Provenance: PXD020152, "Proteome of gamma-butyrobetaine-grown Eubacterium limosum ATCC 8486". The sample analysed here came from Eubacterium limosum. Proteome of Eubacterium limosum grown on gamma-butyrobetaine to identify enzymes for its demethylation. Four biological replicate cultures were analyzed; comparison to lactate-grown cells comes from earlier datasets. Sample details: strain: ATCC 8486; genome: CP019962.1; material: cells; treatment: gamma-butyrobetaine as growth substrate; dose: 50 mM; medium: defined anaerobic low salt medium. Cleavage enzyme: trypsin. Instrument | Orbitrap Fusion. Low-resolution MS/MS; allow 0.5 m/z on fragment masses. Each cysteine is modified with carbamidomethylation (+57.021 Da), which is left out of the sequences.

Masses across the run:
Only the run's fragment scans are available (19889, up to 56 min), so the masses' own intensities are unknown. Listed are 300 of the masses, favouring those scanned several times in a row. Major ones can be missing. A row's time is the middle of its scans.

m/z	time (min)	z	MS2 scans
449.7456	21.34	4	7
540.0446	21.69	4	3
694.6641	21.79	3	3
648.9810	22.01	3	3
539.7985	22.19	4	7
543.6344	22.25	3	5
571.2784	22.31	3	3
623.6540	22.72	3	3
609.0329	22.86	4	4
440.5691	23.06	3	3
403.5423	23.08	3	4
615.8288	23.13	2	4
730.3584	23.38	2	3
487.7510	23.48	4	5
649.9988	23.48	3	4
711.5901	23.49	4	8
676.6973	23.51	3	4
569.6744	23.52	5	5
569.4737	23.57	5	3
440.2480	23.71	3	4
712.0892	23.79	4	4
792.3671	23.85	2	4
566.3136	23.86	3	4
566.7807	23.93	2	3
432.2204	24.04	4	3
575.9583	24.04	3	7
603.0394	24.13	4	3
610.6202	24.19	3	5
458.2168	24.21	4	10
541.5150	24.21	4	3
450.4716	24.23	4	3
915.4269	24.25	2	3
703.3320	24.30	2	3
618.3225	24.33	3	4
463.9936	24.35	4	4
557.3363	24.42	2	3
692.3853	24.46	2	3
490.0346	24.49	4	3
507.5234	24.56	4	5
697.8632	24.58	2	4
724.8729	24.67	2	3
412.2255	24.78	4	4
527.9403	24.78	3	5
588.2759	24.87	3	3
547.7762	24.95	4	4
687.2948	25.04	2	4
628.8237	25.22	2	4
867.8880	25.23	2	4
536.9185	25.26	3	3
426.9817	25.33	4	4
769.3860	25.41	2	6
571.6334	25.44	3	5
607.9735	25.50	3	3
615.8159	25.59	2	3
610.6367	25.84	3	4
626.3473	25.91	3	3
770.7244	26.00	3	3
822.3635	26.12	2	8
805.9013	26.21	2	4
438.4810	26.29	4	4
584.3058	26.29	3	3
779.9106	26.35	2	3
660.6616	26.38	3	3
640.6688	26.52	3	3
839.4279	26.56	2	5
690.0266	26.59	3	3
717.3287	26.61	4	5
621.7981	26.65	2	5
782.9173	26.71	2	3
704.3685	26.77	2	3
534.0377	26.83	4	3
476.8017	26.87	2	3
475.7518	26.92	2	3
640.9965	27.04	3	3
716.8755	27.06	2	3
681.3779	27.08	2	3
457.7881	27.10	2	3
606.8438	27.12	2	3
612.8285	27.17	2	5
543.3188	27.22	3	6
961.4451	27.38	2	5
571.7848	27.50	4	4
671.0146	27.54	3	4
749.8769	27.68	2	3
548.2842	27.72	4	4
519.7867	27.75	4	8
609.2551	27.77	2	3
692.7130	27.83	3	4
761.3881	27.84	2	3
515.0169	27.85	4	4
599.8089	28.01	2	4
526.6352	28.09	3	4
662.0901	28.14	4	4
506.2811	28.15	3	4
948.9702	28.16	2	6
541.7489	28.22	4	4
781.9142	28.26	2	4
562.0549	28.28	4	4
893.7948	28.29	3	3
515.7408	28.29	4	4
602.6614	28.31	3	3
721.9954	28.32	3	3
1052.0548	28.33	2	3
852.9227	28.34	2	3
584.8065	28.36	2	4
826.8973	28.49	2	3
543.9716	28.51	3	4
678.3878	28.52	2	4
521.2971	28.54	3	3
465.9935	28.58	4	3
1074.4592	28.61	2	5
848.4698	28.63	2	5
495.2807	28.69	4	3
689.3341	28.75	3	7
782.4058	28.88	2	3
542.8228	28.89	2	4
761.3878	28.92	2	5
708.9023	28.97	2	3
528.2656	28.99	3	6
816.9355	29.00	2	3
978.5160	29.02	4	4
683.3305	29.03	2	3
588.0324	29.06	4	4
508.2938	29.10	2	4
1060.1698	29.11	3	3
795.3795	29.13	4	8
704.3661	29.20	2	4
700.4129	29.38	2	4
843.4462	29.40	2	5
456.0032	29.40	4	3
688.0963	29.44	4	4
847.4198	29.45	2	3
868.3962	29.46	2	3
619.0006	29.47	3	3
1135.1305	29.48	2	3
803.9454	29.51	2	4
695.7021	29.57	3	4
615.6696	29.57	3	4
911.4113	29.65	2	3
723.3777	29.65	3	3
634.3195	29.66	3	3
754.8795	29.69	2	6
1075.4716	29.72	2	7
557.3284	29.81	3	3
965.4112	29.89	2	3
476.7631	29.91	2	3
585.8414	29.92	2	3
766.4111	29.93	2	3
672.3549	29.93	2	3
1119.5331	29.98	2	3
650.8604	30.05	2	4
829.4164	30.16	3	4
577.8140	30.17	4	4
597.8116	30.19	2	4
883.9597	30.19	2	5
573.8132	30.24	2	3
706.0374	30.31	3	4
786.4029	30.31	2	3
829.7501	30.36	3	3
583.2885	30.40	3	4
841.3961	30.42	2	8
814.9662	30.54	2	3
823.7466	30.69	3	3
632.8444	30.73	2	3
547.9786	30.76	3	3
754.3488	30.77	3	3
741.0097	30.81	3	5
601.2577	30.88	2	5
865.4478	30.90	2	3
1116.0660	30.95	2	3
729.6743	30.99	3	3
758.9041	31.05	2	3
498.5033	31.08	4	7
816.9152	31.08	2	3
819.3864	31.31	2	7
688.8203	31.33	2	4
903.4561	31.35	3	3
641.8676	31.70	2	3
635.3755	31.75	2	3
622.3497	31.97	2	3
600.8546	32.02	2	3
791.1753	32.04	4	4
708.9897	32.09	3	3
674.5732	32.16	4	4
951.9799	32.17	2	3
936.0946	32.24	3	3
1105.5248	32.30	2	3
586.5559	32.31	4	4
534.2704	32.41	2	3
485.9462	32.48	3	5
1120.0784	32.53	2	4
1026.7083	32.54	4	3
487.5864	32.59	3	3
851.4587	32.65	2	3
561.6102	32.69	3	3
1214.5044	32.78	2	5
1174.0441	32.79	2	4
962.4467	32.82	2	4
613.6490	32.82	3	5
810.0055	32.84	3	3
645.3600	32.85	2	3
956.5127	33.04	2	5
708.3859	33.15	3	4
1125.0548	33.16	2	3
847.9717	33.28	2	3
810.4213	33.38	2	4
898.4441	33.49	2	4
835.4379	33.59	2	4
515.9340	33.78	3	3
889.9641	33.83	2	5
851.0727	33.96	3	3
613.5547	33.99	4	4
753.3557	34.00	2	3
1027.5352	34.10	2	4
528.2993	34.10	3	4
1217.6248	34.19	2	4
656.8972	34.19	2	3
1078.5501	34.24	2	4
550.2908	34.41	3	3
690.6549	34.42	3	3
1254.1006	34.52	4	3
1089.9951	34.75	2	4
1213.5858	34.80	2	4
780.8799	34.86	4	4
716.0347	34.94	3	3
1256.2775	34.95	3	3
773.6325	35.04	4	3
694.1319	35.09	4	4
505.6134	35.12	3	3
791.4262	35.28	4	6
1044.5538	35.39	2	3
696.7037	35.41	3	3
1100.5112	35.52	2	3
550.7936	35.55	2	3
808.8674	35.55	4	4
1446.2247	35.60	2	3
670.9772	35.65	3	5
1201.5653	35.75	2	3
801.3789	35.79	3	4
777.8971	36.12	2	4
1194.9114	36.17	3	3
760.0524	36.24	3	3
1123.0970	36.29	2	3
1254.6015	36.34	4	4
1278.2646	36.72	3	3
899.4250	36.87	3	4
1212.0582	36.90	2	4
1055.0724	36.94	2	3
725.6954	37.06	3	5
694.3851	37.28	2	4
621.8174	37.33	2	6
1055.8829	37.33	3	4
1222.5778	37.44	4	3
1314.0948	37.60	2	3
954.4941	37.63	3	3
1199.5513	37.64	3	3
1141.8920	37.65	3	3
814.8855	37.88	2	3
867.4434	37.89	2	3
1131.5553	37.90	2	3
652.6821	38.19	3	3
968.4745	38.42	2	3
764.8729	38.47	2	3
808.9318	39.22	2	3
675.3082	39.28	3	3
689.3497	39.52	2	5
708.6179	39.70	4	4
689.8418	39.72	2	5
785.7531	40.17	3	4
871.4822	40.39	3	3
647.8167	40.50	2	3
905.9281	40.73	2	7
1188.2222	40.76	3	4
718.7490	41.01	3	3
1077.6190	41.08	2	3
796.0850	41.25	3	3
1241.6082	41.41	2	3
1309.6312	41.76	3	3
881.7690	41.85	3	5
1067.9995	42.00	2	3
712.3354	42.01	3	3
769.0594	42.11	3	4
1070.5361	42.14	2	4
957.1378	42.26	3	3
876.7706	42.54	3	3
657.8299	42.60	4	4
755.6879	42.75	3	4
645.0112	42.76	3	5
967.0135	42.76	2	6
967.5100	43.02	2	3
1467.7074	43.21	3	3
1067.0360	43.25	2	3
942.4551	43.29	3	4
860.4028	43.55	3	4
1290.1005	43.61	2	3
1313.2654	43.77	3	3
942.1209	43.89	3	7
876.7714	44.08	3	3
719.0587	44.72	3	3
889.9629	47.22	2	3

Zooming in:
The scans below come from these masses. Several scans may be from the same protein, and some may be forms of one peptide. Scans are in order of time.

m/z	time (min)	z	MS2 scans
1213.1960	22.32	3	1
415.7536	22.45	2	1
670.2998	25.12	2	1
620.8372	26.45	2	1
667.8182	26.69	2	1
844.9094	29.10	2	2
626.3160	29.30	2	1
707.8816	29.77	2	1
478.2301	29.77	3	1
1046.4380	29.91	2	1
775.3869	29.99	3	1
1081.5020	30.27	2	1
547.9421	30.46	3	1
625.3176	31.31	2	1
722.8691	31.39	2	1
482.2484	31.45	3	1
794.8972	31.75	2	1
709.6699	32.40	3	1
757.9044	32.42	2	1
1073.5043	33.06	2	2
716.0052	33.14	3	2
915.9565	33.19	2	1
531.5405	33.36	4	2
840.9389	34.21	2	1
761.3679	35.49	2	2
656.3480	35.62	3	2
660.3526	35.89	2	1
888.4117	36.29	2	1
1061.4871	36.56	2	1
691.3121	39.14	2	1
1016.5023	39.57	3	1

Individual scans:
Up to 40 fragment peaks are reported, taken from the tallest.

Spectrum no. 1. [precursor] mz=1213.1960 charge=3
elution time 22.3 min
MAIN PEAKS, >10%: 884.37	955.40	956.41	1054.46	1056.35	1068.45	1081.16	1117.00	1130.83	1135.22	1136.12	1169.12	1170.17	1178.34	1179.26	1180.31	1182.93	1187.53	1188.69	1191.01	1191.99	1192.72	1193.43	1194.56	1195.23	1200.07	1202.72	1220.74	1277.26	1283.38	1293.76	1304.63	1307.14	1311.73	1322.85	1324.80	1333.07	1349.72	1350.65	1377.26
Shortlist: {"VLFSMDVFGSFGSTDGSIFDDENDVASYEDNTR with an M+1 precursor": 0.90}
Fragment assignments:
955.40 → y8
1377.26 → b26++
884.37 → y7
1054.46 → y9
1349.72 → y25++
1283.38 → y11 or b24-H2O++

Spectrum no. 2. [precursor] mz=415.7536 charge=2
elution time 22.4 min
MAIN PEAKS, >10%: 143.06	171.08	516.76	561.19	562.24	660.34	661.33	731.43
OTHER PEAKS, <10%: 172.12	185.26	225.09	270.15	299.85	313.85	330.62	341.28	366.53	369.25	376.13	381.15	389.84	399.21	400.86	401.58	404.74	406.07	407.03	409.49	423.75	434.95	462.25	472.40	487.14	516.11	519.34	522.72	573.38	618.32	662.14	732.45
Shortlist: {"VAVVDTVK": 0.98}
Fragment assignments:
660.34 → y6
171.08 → b2
661.33 → y6 iso1
561.19 → y5
143.06 → a2
731.43 → y7
562.24 → y5 iso1
330.62 → y6++
462.25 → y4
270.15 → b3
732.45 → y7 iso1
369.25 → b4

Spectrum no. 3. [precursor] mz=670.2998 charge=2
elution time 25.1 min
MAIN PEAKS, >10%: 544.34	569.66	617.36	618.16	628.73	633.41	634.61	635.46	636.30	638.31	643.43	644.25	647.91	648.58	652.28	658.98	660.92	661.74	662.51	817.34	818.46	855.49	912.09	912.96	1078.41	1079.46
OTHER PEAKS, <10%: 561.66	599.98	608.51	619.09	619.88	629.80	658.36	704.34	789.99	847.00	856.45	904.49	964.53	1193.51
Shortlist: {"TCNM(+15.99)LADEIEK": 0.99}
Fragment assignments:
660.92 → prec-H2O++
1078.41 → y9
817.34 → y7
1079.46 → y9 iso1
633.41 → y5
619.88 → y10++
1193.51 → b10
964.53 → y8
704.34 → y6

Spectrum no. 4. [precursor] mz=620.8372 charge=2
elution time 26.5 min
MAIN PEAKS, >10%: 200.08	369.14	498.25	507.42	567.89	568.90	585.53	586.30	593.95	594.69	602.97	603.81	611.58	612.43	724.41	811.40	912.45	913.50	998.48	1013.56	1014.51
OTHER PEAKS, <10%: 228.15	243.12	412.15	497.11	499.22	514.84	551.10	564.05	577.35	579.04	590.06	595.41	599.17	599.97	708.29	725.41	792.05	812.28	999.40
Shortlist: {"NLTTSLLEHGR": 0.99}
Fragment assignments:
611.58 → prec-H2O++
507.42 → y9++
1013.56 → y9
498.25 → y4
912.45 → y8
811.40 → y7
369.14 → y3
724.41 → y6
1014.51 → y9 iso1
200.08 → a2
913.50 → y8 iso1
228.15 → b2
564.05 → y10++
812.28 → y7 iso1
412.15 → b4-H2O

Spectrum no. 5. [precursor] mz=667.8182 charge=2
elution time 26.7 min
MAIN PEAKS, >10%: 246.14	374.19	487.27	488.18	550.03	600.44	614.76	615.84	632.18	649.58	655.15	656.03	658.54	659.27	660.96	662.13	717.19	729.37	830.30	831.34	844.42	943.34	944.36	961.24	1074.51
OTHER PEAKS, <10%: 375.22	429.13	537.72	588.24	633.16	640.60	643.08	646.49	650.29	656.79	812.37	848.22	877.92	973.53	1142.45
Shortlist: {"EMTEDEIIQAR": 0.99}
Fragment assignments:
487.27 → y4
658.54 → prec-H2O++
374.19 → y3
830.30 → b7-H2O
717.19 → b6-H2O
943.34 → b8-H2O
600.44 → y5
488.18 → y4 iso1
844.42 → y7
1074.51 → y9
961.24 → b8
831.34 → b7-H2O iso1
729.37 → y6
944.36 → b8-H2O iso1
246.14 → y2
848.22 → b7
588.24 → b5-H2O
375.22 → y3 iso1
1142.45 → b10-H2O
973.53 → y8
537.72 → y9++

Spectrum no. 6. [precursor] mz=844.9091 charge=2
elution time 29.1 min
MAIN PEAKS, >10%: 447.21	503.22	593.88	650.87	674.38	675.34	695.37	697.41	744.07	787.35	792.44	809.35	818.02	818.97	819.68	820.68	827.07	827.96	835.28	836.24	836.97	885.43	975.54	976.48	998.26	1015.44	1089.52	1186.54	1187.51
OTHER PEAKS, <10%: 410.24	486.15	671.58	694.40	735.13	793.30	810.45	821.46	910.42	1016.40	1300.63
Shortlist: {"AMADNPNMGINLNSVK": 0.99}
Fragment assignments:
1186.54 → y11
1187.51 → y11 iso1
674.38 → y6
836.24 → prec-H2O++
650.87 → y12++
809.35 → y15++
593.88 → y11++
447.21 → y4
1015.44 → b10
744.07 → y14++
787.35 → y7
1089.52 → y10
675.34 → y6 iso1
975.54 → y9
503.22 → b5
1016.40 → b10 iso1
486.15 → b5-NH3
1300.63 → y12

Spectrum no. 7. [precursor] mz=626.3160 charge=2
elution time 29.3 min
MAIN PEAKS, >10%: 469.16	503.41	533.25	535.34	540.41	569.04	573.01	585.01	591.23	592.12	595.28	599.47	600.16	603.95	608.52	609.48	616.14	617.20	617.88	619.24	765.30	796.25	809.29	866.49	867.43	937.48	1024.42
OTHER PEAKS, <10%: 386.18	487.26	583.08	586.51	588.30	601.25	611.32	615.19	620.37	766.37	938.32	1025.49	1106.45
Shortlist: {"GGLSATFDELNK": 0.99}
Fragment assignments:
617.20 → prec-H2O++
866.49 → y7
765.30 → y6
1024.42 → y9
937.48 → y8
469.16 → b6-H2O or y8++
867.43 → y7 iso1
503.41 → y4
616.14 → b7-H2O
938.32 → y8 iso1
487.26 → b6
1025.49 → y9 iso1
766.37 → y6 iso1
386.18 → b5

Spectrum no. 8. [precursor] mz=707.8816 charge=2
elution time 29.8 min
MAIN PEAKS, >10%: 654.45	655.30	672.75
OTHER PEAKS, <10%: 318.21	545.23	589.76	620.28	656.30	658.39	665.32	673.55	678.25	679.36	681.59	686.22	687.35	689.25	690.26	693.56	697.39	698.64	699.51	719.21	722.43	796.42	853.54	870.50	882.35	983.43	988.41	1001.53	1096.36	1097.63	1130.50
Shortlist: {"NGIETELIQVGNK": 0.90}
Fragment assignments:
1130.50 → y10
545.23 → y5
1097.63 → b10

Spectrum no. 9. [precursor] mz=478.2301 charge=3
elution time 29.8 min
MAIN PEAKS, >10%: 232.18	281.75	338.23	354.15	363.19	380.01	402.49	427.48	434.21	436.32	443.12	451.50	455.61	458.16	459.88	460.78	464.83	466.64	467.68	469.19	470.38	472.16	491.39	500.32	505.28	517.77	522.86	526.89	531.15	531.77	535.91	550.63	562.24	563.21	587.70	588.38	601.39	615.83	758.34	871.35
Shortlist: {"EEIEEQLGAAMGR": 0.99}
Fragment assignments:
436.32 → b7++
562.24 → y6
434.21 → y4
500.32 → b9++
535.91 → b10++
464.83 → b8++
363.19 → y3
758.34 → b6
466.64 → y9++
472.16 → prec-H2O+++
491.39 → b9-H2O++
563.21 → y6 iso1
338.23 → y7++
505.28 → y5
601.39 → b11++
587.70 → y11++
232.18 → y2
380.01 → b6++
354.15 → b3-H2O
531.15 → y10++
281.75 → y6++
526.89 → b10-H2O++
402.49 → y8++
871.35 → b7

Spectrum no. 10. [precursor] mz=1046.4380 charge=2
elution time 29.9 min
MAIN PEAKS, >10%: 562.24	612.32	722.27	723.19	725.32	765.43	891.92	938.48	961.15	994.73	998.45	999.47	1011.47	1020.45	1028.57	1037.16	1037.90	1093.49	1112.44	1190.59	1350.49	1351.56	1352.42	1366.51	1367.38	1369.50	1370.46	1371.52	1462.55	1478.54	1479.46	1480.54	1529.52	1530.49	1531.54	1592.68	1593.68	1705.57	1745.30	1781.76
Shortlist: {"GLFEDCPCNCIYSQEAK with an M+1 precursor": 0.90}
Fragment assignments:
1369.50 → y11
1370.46 → y11 iso1
961.15 → y15++
1529.52 → y12 or b12
725.32 → y6
1037.16 → prec-H2O++
765.43 → y12++
562.24 → y5 or b5
1366.51 → b11
722.27 → b6
998.45 → y8
999.47 → y8 iso1
1093.49 → b9
1367.38 → b11 iso1
723.19 → b6 iso1
1112.44 → y9
1037.90 → prec-NH3++

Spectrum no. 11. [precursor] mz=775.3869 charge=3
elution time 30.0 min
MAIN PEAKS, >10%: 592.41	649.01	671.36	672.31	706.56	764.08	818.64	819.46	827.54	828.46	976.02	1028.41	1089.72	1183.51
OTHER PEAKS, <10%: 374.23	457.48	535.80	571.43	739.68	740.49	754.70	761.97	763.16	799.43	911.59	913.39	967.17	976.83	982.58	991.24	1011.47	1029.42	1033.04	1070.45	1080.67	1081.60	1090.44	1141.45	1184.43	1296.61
Shortlist: {"TEIPHESFEIIDNQPAENLK": 0.99}
Fragment assignments:
827.54 → b14++
671.36 → y6
818.64 → b14-H2O++
672.31 → y6 iso1
592.41 → b10++
1089.72 → b19++
1028.41 → y9
976.02 → b17++
706.56 → b12++
649.01 → b11++
1183.51 → b10
763.16 → b13++
1033.04 → b18++
913.39 → y8
374.23 → y3
1070.45 → b9
1029.42 → y9 iso1
991.24 → y17++
1184.43 → b10 iso1
571.43 → y10++
799.43 → y7
1296.61 → b11
911.59 → b16++
1080.67 → b19-H2O++
535.80 → b9++
1141.45 → y10
1011.47 → y9-NH3

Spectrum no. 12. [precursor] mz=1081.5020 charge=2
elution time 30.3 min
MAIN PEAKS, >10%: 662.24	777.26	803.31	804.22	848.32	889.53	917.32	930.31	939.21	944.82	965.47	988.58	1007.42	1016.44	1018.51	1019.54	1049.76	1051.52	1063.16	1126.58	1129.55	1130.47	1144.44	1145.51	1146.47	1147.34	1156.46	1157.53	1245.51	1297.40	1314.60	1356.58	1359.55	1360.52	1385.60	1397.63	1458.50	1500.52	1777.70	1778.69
Shortlist: {"ADVVGDM(+15.99)VNVQGLADAEDEAK": 0.99}
Fragment assignments:
1018.51 → y10
848.32 → y8
1359.55 → y13
939.21 → y18++
1016.44 → b10
988.58 → y19++
1144.44 → b11
1019.54 → y10 iso1
777.26 → y7
1146.47 → y11
1458.50 → y14
1360.52 → y13 iso1
1777.70 → y17
662.24 → y6
1500.52 → b15
1245.51 → y12
1314.60 → b13
889.53 → y17++
803.31 → b8
1385.60 → b14
1147.34 → y11 iso1
917.32 → b9
1126.58 → b11-H2O
1145.51 → b11 iso1
1778.69 → y17 iso1

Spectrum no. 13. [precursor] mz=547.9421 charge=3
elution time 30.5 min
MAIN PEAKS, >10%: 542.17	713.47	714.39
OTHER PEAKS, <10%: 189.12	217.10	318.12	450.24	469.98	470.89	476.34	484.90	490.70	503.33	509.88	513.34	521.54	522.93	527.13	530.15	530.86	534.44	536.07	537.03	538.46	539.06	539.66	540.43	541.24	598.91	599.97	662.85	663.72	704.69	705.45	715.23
Shortlist: {"SETQDITAELEHIR": 0.90}
Fragment assignments:
542.17 → prec-H2O+++
713.47 → y12++
662.85 → y11++
217.10 → b2
598.91 → y10++
189.12 → a2

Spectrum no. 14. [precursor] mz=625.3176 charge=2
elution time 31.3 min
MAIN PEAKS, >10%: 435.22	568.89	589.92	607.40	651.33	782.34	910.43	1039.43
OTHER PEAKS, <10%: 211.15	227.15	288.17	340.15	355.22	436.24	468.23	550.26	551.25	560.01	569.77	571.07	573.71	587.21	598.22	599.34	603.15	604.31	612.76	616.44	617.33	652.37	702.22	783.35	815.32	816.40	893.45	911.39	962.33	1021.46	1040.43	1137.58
Shortlist: {"LPEQMTDFIR": 0.99}
Fragment assignments:
568.89 → y9++
782.34 → y6
651.33 → y5
435.22 → y3
910.43 → y7
1039.43 → y8
616.44 → prec-H2O++
560.01 → y9-H2O++
815.32 → b7
1040.43 → y8 iso1
550.26 → y4
783.35 → y6 iso1
911.39 → y7 iso1
652.37 → y5 iso1
599.34 → b5
893.45 → y7-NH3
468.23 → b4
436.24 → y3 iso1
340.15 → b3
288.17 → y2
551.25 → y4 iso1
816.40 → b7 iso1
211.15 → b2
1021.46 → y8-H2O
962.33 → b8

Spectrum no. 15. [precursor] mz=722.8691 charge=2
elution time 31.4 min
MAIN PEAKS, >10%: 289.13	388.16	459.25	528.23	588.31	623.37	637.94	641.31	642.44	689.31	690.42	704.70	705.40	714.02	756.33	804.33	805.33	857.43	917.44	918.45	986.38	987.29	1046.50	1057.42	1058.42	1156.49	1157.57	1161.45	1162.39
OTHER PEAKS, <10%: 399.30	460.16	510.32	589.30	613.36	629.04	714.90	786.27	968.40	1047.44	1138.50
Shortlist: {"GLIDEIDTEAVNR": 0.99}
Fragment assignments:
714.02 → prec-H2O++
804.33 → y7
459.25 → y4
1156.49 → b11
917.44 → y8
641.31 → b6
805.33 → y7 iso1
986.38 → b9
388.16 → y3
689.31 → y6
637.94 → y11++
1161.45 → y10
1057.42 → b10
289.13 → y2
1157.57 → b11 iso1
588.31 → y5
756.33 → b7
528.23 → b5
1162.39 → y10 iso1
857.43 → b8
987.29 → b9 iso1
918.45 → y8 iso1
623.37 → b6-H2O
1046.50 → y9
1058.42 → b10 iso1
690.42 → y6 iso1
642.44 → b6 iso1
968.40 → b9-H2O
1047.44 → y9 iso1
613.36 → a6
1138.50 → b11-H2O
460.16 → y4 iso1
589.30 → y5 iso1
629.04 → y11-H2O++
510.32 → b5-H2O
786.27 → y7-H2O
399.30 → b4

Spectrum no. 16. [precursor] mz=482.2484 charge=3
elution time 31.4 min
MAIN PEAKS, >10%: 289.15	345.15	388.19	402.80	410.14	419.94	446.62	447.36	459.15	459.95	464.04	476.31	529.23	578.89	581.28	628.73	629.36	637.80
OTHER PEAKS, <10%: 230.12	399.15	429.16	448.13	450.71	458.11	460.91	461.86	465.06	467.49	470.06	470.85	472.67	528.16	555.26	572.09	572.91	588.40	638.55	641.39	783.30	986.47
The same neutral mass as scan 15, in a different charge state and at about the same time. The peaks in common include that scan's b4, b5, b6, b9, y2, y3, y5 and y11++.
Shortlist: {"GLIDEIDTEAVNR": 0.99}
Fragment assignments:
459.15 → y8++ or y4
476.31 → prec-H2O+++
529.23 → b10++
388.19 → y3
637.80 → y11++
289.15 → y2
578.89 → b11++
345.15 → y6++
581.28 → y10++
402.80 → y7++
986.47 → b9
641.39 → b6
230.12 → y4++
528.16 → b5
429.16 → b8++
588.40 → y5
399.15 → b4

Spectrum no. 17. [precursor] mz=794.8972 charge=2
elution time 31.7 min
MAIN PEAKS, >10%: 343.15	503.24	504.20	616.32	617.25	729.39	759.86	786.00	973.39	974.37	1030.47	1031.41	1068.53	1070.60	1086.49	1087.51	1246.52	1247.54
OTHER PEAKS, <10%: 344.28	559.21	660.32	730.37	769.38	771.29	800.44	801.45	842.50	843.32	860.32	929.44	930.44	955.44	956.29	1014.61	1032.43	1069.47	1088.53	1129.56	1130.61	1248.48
Shortlist: {"MGEAAVTEALLCPAR": 0.99}
Fragment assignments:
503.24 → y4
1086.49 → b11
1246.52 → b12
1087.51 → b11 iso1
616.32 → y5
343.15 → y3
504.20 → y4 iso1
1247.54 → b12 iso1
1030.47 → y9
973.39 → b10
1031.41 → y9 iso1
729.39 → y6
786.00 → prec-H2O++
974.37 → b10 iso1
617.25 → y5 iso1
1068.53 → b11-H2O
1129.56 → y10
800.44 → y7
929.44 → y8
559.21 → b6
730.37 → y6 iso1
771.29 → b8-H2O
1130.61 → y10 iso1
955.44 → b10-H2O
860.32 → b9
930.44 → y8 iso1
801.45 → y7 iso1
956.29 → b10-H2O iso1
660.32 → b7

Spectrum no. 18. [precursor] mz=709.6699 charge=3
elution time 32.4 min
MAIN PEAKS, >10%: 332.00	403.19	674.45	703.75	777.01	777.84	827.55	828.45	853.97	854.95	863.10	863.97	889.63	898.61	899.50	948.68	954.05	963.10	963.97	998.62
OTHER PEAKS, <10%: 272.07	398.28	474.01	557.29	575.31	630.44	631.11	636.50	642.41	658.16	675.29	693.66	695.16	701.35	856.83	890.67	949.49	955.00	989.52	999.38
Shortlist: {"MAEAATPSGEAEEILDHVEK": 0.90}
Fragment assignments:
863.10 → y16++
777.01 → y14++
827.55 → y15++
963.10 → y18++
898.61 → y17++
954.05 → y18-H2O++
998.62 → y19++
889.63 → y17-H2O++
703.75 → prec-H2O+++
853.97 → y16-H2O++
403.19 → b4
332.00 → b3
642.41 → y18+++
575.31 → b6
557.29 → b6-H2O
989.52 → y19-H2O++

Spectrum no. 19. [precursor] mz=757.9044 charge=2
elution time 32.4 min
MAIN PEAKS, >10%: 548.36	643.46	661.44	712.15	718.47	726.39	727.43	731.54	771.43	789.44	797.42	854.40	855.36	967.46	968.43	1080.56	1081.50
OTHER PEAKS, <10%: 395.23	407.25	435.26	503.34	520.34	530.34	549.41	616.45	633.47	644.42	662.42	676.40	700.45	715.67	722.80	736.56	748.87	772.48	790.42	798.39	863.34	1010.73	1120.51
Shortlist: {"YTGLILGAPAYYGR": 0.99}
Fragment assignments:
854.40 → y8
726.39 → y6
967.46 → y9
855.36 → y8 iso1
661.44 → b6
789.44 → b8
727.43 → y6 iso1
968.43 → y9 iso1
797.42 → y7
1080.56 → y10
643.46 → b6-H2O
548.36 → b5
771.43 → b8-H2O
1081.50 → y10 iso1
718.47 → b7
662.42 → b6 iso1
530.34 → b5-H2O
520.34 → a5
633.47 → a6
435.26 → b4
790.42 → b8 iso1
798.39 → y7 iso1
676.40 → y13++
700.45 → b7-H2O
407.25 → a4
395.23 → y3
549.41 → b5 iso1
1120.51 → b11
748.87 → prec-H2O++

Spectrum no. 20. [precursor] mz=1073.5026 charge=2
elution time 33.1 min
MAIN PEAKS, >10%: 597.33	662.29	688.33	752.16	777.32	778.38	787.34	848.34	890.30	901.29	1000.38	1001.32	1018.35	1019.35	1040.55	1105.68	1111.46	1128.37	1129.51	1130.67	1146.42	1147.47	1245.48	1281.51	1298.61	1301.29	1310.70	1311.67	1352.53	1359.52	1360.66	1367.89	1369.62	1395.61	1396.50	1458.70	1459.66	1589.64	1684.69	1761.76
Compared with scan 12, the neutral mass is about 16.00 Da lighter. The peaks in common include scan 12's y6, y7, y8, y10, y11, y12, y13 and y14. Moved by the same mass: that scan's b8 to 787.34, b9 to 901.29, b10 to 1000.38, b11 to 1128.37, b13 to 1298.61.
Shortlist: {"ADVVGDMVNVQGLADAEDEAK": 0.99}
Fragment assignments:
1359.52 → y13
1018.35 → y10
1146.42 → y11
1000.38 → b10
1360.66 → y13 iso1
848.34 → y8
1128.37 → b11
777.32 → y7
1019.35 → y10 iso1
1458.70 → y14
1245.48 → y12
1369.62 → b14
787.34 → b8
662.29 → y6
1147.47 → y11 iso1
1761.76 → y17
1298.61 → b13
778.38 → y7 iso1
1281.51 → b13-NH3
1589.64 → y15
1684.69 → b17
1352.53 → b14-NH3
1459.66 → y14 iso1
688.33 → b7
901.29 → b9
1111.46 → b11-NH3

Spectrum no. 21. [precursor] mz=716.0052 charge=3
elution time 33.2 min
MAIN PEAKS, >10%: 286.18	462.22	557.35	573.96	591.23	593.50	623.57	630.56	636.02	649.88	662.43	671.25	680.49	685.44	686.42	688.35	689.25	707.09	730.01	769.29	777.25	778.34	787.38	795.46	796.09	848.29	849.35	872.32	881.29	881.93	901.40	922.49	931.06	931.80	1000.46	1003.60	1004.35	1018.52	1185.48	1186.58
Same neutral mass as scan 20, in a different charge state and at about the same time. Recurring here: that scan's b7, b8, b9, y6, y7, y8 and y10.
Shortlist: {"ADVVGDMVNVQGLADAEDEAK": 0.99}
Fragment assignments:
680.49 → y13++
649.88 → b13++
685.44 → b14++
777.25 → y7
795.46 → y15++
848.29 → y8
931.06 → y18++
1000.46 → b10 or b20++
881.29 → y17++
557.35 → b6
787.38 → b8
591.23 → y5
1018.52 → y10
849.35 → y8 iso1
623.57 → y12++
901.40 → b9
462.22 → y4
1185.48 → b12
593.50 → b12++
662.43 → y6
730.01 → y14++
286.18 → b3
573.96 → y11++
1186.58 → b12 iso1
671.25 → b7-NH3 or y13-H2O++
688.35 → b7
769.29 → b8-H2O or b16-H2O++

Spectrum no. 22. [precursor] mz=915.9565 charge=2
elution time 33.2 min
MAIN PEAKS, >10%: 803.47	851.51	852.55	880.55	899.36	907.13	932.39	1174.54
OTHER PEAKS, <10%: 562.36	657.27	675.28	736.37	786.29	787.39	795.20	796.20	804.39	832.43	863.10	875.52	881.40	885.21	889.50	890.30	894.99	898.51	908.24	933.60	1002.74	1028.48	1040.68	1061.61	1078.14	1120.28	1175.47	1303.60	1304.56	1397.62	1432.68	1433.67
Shortlist: {"ELREEIEEQLGAAMGR": 0.99}
Fragment assignments:
907.13 → prec-H2O++
851.51 → y15++
1174.54 → y11
899.36 → b7
803.47 → y8
932.39 → y9
804.39 → y8 iso1
562.36 → y6
1303.60 → y12
1432.68 → y13
1061.61 → y10
1397.62 → b12
1175.47 → y11 iso1
1028.48 → b8
1304.56 → y12 iso1
675.28 → y7
1433.67 → y13 iso1

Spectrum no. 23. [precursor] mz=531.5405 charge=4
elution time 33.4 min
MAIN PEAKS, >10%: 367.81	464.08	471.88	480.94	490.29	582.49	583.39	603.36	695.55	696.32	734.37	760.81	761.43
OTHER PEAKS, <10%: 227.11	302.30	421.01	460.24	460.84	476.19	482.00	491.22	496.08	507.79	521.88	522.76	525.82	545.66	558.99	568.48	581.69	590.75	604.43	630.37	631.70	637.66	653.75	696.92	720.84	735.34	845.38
Shortlist: {"RVNALEHVMIPEMLETIK": 0.90}
Fragment assignments:
582.49 → b10++
695.55 → b12++
480.94 → y8++ or y12+++
603.36 → y5
734.37 → y6
464.08 → b12+++
367.81 → y6++
490.29 → y4
760.81 → b13++
735.34 → y6 iso1
720.84 → y12++
604.43 → y5 iso1
525.82 → b9++
302.30 → y5++
491.22 → y4 iso1
845.38 → y7-H2O

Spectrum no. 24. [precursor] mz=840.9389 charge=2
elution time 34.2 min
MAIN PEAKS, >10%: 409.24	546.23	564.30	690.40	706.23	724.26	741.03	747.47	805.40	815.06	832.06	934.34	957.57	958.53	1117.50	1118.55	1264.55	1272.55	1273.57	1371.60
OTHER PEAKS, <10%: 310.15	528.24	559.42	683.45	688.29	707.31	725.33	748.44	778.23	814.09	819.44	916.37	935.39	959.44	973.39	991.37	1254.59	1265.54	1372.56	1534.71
Shortlist: {"SLDTFCPLGPAIVYK": 0.99}
Fragment assignments:
957.57 → y9
1117.50 → y10
958.53 → y9 iso1
747.47 → y7
1272.55 → b12
1118.55 → y10 iso1
724.26 → b6
409.24 → y3
706.23 → b6-H2O
832.06 → prec-H2O++
1371.60 → b13
546.23 → b5-H2O
690.40 → y6
564.30 → b5
1273.57 → b12 iso1
934.34 → b8
1264.55 → y11
741.03 → y13++
1372.56 → b13 iso1
748.44 → y7 iso1
1265.54 → y11 iso1
310.15 → y2
1534.71 → b14
991.37 → b9
559.42 → y10++
725.33 → b6 iso1
916.37 → b8-H2O
973.39 → b9-H2O
1254.59 → b12-H2O
935.39 → b8 iso1
683.45 → y12++
707.31 → b6-H2O iso1

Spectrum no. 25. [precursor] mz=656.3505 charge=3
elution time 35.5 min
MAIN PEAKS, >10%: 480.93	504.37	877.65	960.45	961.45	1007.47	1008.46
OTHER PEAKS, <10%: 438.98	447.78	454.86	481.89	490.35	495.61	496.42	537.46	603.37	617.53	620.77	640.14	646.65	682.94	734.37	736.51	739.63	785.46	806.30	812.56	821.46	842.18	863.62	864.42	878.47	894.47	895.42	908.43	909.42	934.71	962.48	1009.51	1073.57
Relative to scan 23, this peptide measures about 156.10 Da lighter. The peaks in common include scan 23's y4, y5 and y6. Moved by the same mass, divided by the ion's charge: scan 23's b9++ to 447.78 (b8++ here), b10++ to 504.37 (b9++ here), b13++ to 682.94 (b12++ here).
Shortlist: {"VNALEHVMIPEMLETIK": 0.99}
Fragment assignments:
480.93 → y8++
1007.47 → b9
960.45 → y8
1008.46 → b9 iso1
504.37 → b9++
877.65 → y15++
961.45 → y8 iso1
490.35 → y4
894.47 → b8
537.46 → y9++
842.18 → y14++
734.37 → y6
895.42 → b8 iso1
447.78 → b8++
934.71 → y16++
603.37 → y5
682.94 → b12++
785.46 → y13++
1073.57 → y9

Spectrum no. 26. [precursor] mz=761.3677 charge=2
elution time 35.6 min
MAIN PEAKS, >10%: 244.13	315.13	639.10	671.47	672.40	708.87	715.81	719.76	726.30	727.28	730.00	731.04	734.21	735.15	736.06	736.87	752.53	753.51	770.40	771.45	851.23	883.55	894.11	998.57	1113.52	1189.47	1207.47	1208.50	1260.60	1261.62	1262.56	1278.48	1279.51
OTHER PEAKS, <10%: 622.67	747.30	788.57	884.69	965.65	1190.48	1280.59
Shortlist: {"CTFDDLVNEIAPK": 0.99}
Fragment assignments:
752.53 → prec-H2O++
671.47 → y6
1260.60 → y11
1207.47 → b10
1278.48 → b11
315.13 → y3
244.13 → y2
1279.51 → b11 iso1
1208.50 → b10 iso1
1113.52 → y10
672.40 → y6 iso1
851.23 → b7
639.10 → b5
770.40 → y7
734.21 → b6-H2O
998.57 → y9
883.55 → y8
1189.47 → b10-H2O

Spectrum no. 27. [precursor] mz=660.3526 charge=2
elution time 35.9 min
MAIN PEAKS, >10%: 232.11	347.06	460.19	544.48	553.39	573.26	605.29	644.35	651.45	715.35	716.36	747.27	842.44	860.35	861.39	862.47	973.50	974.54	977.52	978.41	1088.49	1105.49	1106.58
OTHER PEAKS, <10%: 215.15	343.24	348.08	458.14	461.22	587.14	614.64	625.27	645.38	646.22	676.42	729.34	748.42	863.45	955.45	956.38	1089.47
Shortlist: {"TIQDFAALLDGR": 0.99}
Fragment assignments:
553.39 → y10++
460.19 → y4
1105.49 → y10
347.06 → y3
651.45 → prec-H2O++
573.26 → y5
715.35 → y7
644.35 → y6
973.50 → b9
860.35 → b8
977.52 → y9
1106.58 → y10 iso1
232.11 → y2
747.27 → b7
605.29 → b5
1088.49 → b10
974.54 → b9 iso1
842.44 → b8-H2O
716.36 → y7 iso1
861.39 → b8 iso1
978.41 → y9 iso1
955.45 → b9-H2O
645.38 → y6 iso1
587.14 → b5-H2O
676.42 → b6
729.34 → b7-H2O
461.22 → y4 iso1
343.24 → b3
748.42 → b7 iso1
1089.47 → b10 iso1
458.14 → b4

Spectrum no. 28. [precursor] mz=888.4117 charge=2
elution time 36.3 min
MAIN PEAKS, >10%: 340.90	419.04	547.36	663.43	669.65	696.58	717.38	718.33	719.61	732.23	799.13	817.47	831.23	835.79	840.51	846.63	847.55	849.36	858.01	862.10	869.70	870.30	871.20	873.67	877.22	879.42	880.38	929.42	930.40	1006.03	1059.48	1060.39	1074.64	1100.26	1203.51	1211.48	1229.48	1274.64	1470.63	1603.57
Shortlist: {"N(+0.98)ADEAAEDLEGLQIMR": 0.95}
Fragment assignments:
547.36 → y4
717.38 → y6
1229.48 → b12
1203.51 → y10
879.42 → prec-H2O++
930.40 → b9
846.63 → y7
1059.48 → b10
1211.48 → b12-H2O
1470.63 → b14
831.23 → y15++
1074.64 → y9
817.47 → b8
1274.64 → y11
1060.39 → b10 iso1

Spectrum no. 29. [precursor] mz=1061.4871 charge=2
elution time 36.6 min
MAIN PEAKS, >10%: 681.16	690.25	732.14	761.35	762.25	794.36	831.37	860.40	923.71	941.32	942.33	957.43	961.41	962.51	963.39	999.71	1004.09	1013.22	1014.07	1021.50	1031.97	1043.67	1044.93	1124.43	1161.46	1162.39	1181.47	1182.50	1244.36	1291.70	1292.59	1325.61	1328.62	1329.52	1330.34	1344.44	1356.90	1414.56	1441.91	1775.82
Shortlist: {"SDAEDYIFGYTVAN(+0.98)DITAR": 0.90}
Fragment assignments:
961.41 → y9
1328.62 → y12
1181.47 → y11
761.35 → y7
941.32 → b8
794.36 → b7
1182.50 → y11 iso1
962.51 → y9 iso1
860.40 → y8
942.33 → b8 iso1
1124.43 → y10
1161.46 → b10
762.25 → y7 iso1
690.25 → y6
1162.39 → b10 iso1
1441.91 → y13
1775.82 → b16
681.16 → b6
1244.36 → b11-H2O
1414.56 → b13-H2O

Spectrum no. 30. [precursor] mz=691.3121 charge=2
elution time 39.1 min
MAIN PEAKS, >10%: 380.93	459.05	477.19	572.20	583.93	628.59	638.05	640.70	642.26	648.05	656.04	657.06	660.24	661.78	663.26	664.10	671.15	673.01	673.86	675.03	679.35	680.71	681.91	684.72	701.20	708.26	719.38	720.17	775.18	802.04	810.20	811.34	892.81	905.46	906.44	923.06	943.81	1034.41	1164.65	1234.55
Shortlist: {"TLDELFWEEAE": 0.99}
Fragment assignments:
663.26 → y5
905.46 → b7
719.38 → b6
681.91 → prec-H2O++
664.10 → y5 iso1
906.44 → b7 iso1
477.19 → y4
572.20 → b5
1034.41 → b8 or y8-H2O
1234.55 → b10
810.20 → y6

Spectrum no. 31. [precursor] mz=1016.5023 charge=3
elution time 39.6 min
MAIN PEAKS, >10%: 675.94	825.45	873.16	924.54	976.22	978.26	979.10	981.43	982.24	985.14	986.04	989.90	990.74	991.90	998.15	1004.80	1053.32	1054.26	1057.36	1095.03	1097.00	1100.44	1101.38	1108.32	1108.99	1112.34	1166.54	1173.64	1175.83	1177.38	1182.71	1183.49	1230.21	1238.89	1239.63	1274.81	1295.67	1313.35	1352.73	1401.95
Shortlist: {"MNVLLLN(+0.98)GSPHPSGAGYTALEVMDGVFEK": 0.45}
Fragment assignments:
1182.71 → y23++
1295.67 → y25++
924.54 → y8
1053.32 → y9
1238.89 → y24++
1313.35 → b26++
1054.26 → y9 iso1
1177.38 → b11 or b23++
998.15 → b20++
1112.34 → b22++
825.45 → y7
1166.54 → y10
1401.95 → y27++
1004.80 → y19++

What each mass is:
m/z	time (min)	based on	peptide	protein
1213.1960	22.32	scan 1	VLFSMDVFGSFGSTDGSIFDDENDVASYEDNTR with an M+1 precursor	FprA family A-type flavoprotein (A0AAC9QVL5)
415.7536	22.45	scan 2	VAVVDTVK	FprA family A-type flavoprotein (A0AAC9QVL5)
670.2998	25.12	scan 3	TCNM(+15.99)LADEIEK	atpD
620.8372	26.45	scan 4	NLTTSLLEHGR	rplQ
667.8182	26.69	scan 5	EMTEDEIIQAR	Uncharacterized protein (A0AAC9W3Z3)
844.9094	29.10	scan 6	AMADNPNMGINLNSVK	Hydrolase (A0AAC9W2F5)
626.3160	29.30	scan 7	GGLSATFDELNK	Flavodoxin family protein (A0AAC9QUH4)
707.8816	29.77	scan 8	NGIETELIQVGNK	Flavodoxin family protein (A0AAC9QUH4)
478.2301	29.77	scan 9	EEIEEQLGAAMGR	atpD
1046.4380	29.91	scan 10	GLFEDCPCNCIYSQEAK with an M+1 precursor	Uncharacterized protein (A0AAC9W3Z3)
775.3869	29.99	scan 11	TEIPHESFEIIDNQPAENLK	Uncharacterized protein (A0AAC9W3Z3)
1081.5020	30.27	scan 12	ADVVGDM(+15.99)VNVQGLADAEDEAK	FprA family A-type flavoprotein (A0AAC9QVL5)
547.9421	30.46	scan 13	SETQDITAELEHIR	Uncharacterized protein (A0AAC9QRK1)
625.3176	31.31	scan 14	LPEQMTDFIR	Hydrolase (A0AAC9W2F5)
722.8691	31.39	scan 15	GLIDEIDTEAVNR	Uncharacterized protein (A0AAC9QRK1)
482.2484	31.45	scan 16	GLIDEIDTEAVNR	Uncharacterized protein (A0AAC9QRK1)
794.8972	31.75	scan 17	MGEAAVTEALLCPAR	atpD
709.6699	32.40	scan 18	MAEAATPSGEAEEILDHVEK	Uncharacterized protein (A0AAC9QRK1)
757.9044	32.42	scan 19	YTGLILGAPAYYGR	FprA family A-type flavoprotein (A0AAC9QVL5)
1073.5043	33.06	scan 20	ADVVGDMVNVQGLADAEDEAK	FprA family A-type flavoprotein (A0AAC9QVL5)
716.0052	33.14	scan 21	ADVVGDMVNVQGLADAEDEAK	FprA family A-type flavoprotein (A0AAC9QVL5)
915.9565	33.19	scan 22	ELREEIEEQLGAAMGR	atpD
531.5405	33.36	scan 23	RVNALEHVMIPEMLETIK	atpD
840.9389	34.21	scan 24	SLDTFCPLGPAIVYK	Hydrolase (A0AAC9W2F5)
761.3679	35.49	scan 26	CTFDDLVNEIAPK	Flavodoxin family protein (A0AAC9QUH4)
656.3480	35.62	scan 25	VNALEHVMIPEMLETIK	atpD
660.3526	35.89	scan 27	TIQDFAALLDGR	Uncharacterized protein (A0AAC9W3Z3)
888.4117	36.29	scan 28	N(+0.98)ADEAAEDLEGLQIMR	Flavodoxin family protein (A0AAC9QUH4)
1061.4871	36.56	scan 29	SDAEDYIFGYTVAN(+0.98)DITAR	Hydrolase (A0AAC9W2F5)
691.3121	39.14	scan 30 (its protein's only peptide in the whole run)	TLDELFWEEAE	Transcriptional regulator (A0AAC9W3C7) (rests on one peptide)
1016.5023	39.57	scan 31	MNVLLLN(+0.98)GSPHPSGAGYTALEVMDGVFEK (only a guess)	Flavodoxin family protein (A0AAC9QUH4), if the peptide is right

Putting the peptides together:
- Scans 1, 2, 12, 19, 20 and 21: 4 peptides of FprA family A-type flavoprotein (B2M23_13885, A0AAC9QVL5). These scans cover residues 46-53, 160-192, 302-315 and 362-382 of its 395 residues.
- Scans 3, 9, 17, 22, 23 and 25: 6 peptides of V-type ATP synthase subunit D (atpD, A0AAC9QX93). These scans cover residues 49-64, 72-86, 150-160 and 164-181 of its 211 residues.
- Scans 5, 10, 11 and 27: 4 peptides of Uncharacterized protein (B2M23_13945, A0AAC9W3Z3). These scans cover residues 3-14, 19-29, 68-84 and 105-124 of its 137 residues.
- Scans 6, 14, 24 and 29: 4 peptides of Hydrolase (B2M23_05780, A0AAC9W2F5). These scans cover residues 38-47, 60-75, 161-179 and 193-207 of its 297 residues.
- Scans 7, 8, 26 and 28: 4 peptides of Flavodoxin family protein (B2M23_09710, A0AAC9QUH4). These scans cover residues 30-42, 59-71, 122-133 and 155-170 of its 205 residues. Scan 31 may belong here too.
- Scans 13, 15, 16 and 18: 3 peptides of Uncharacterized protein (B2M23_03125, A0AAC9QRK1). These scans cover residues 270-302 and 333-346 of its 358 residues.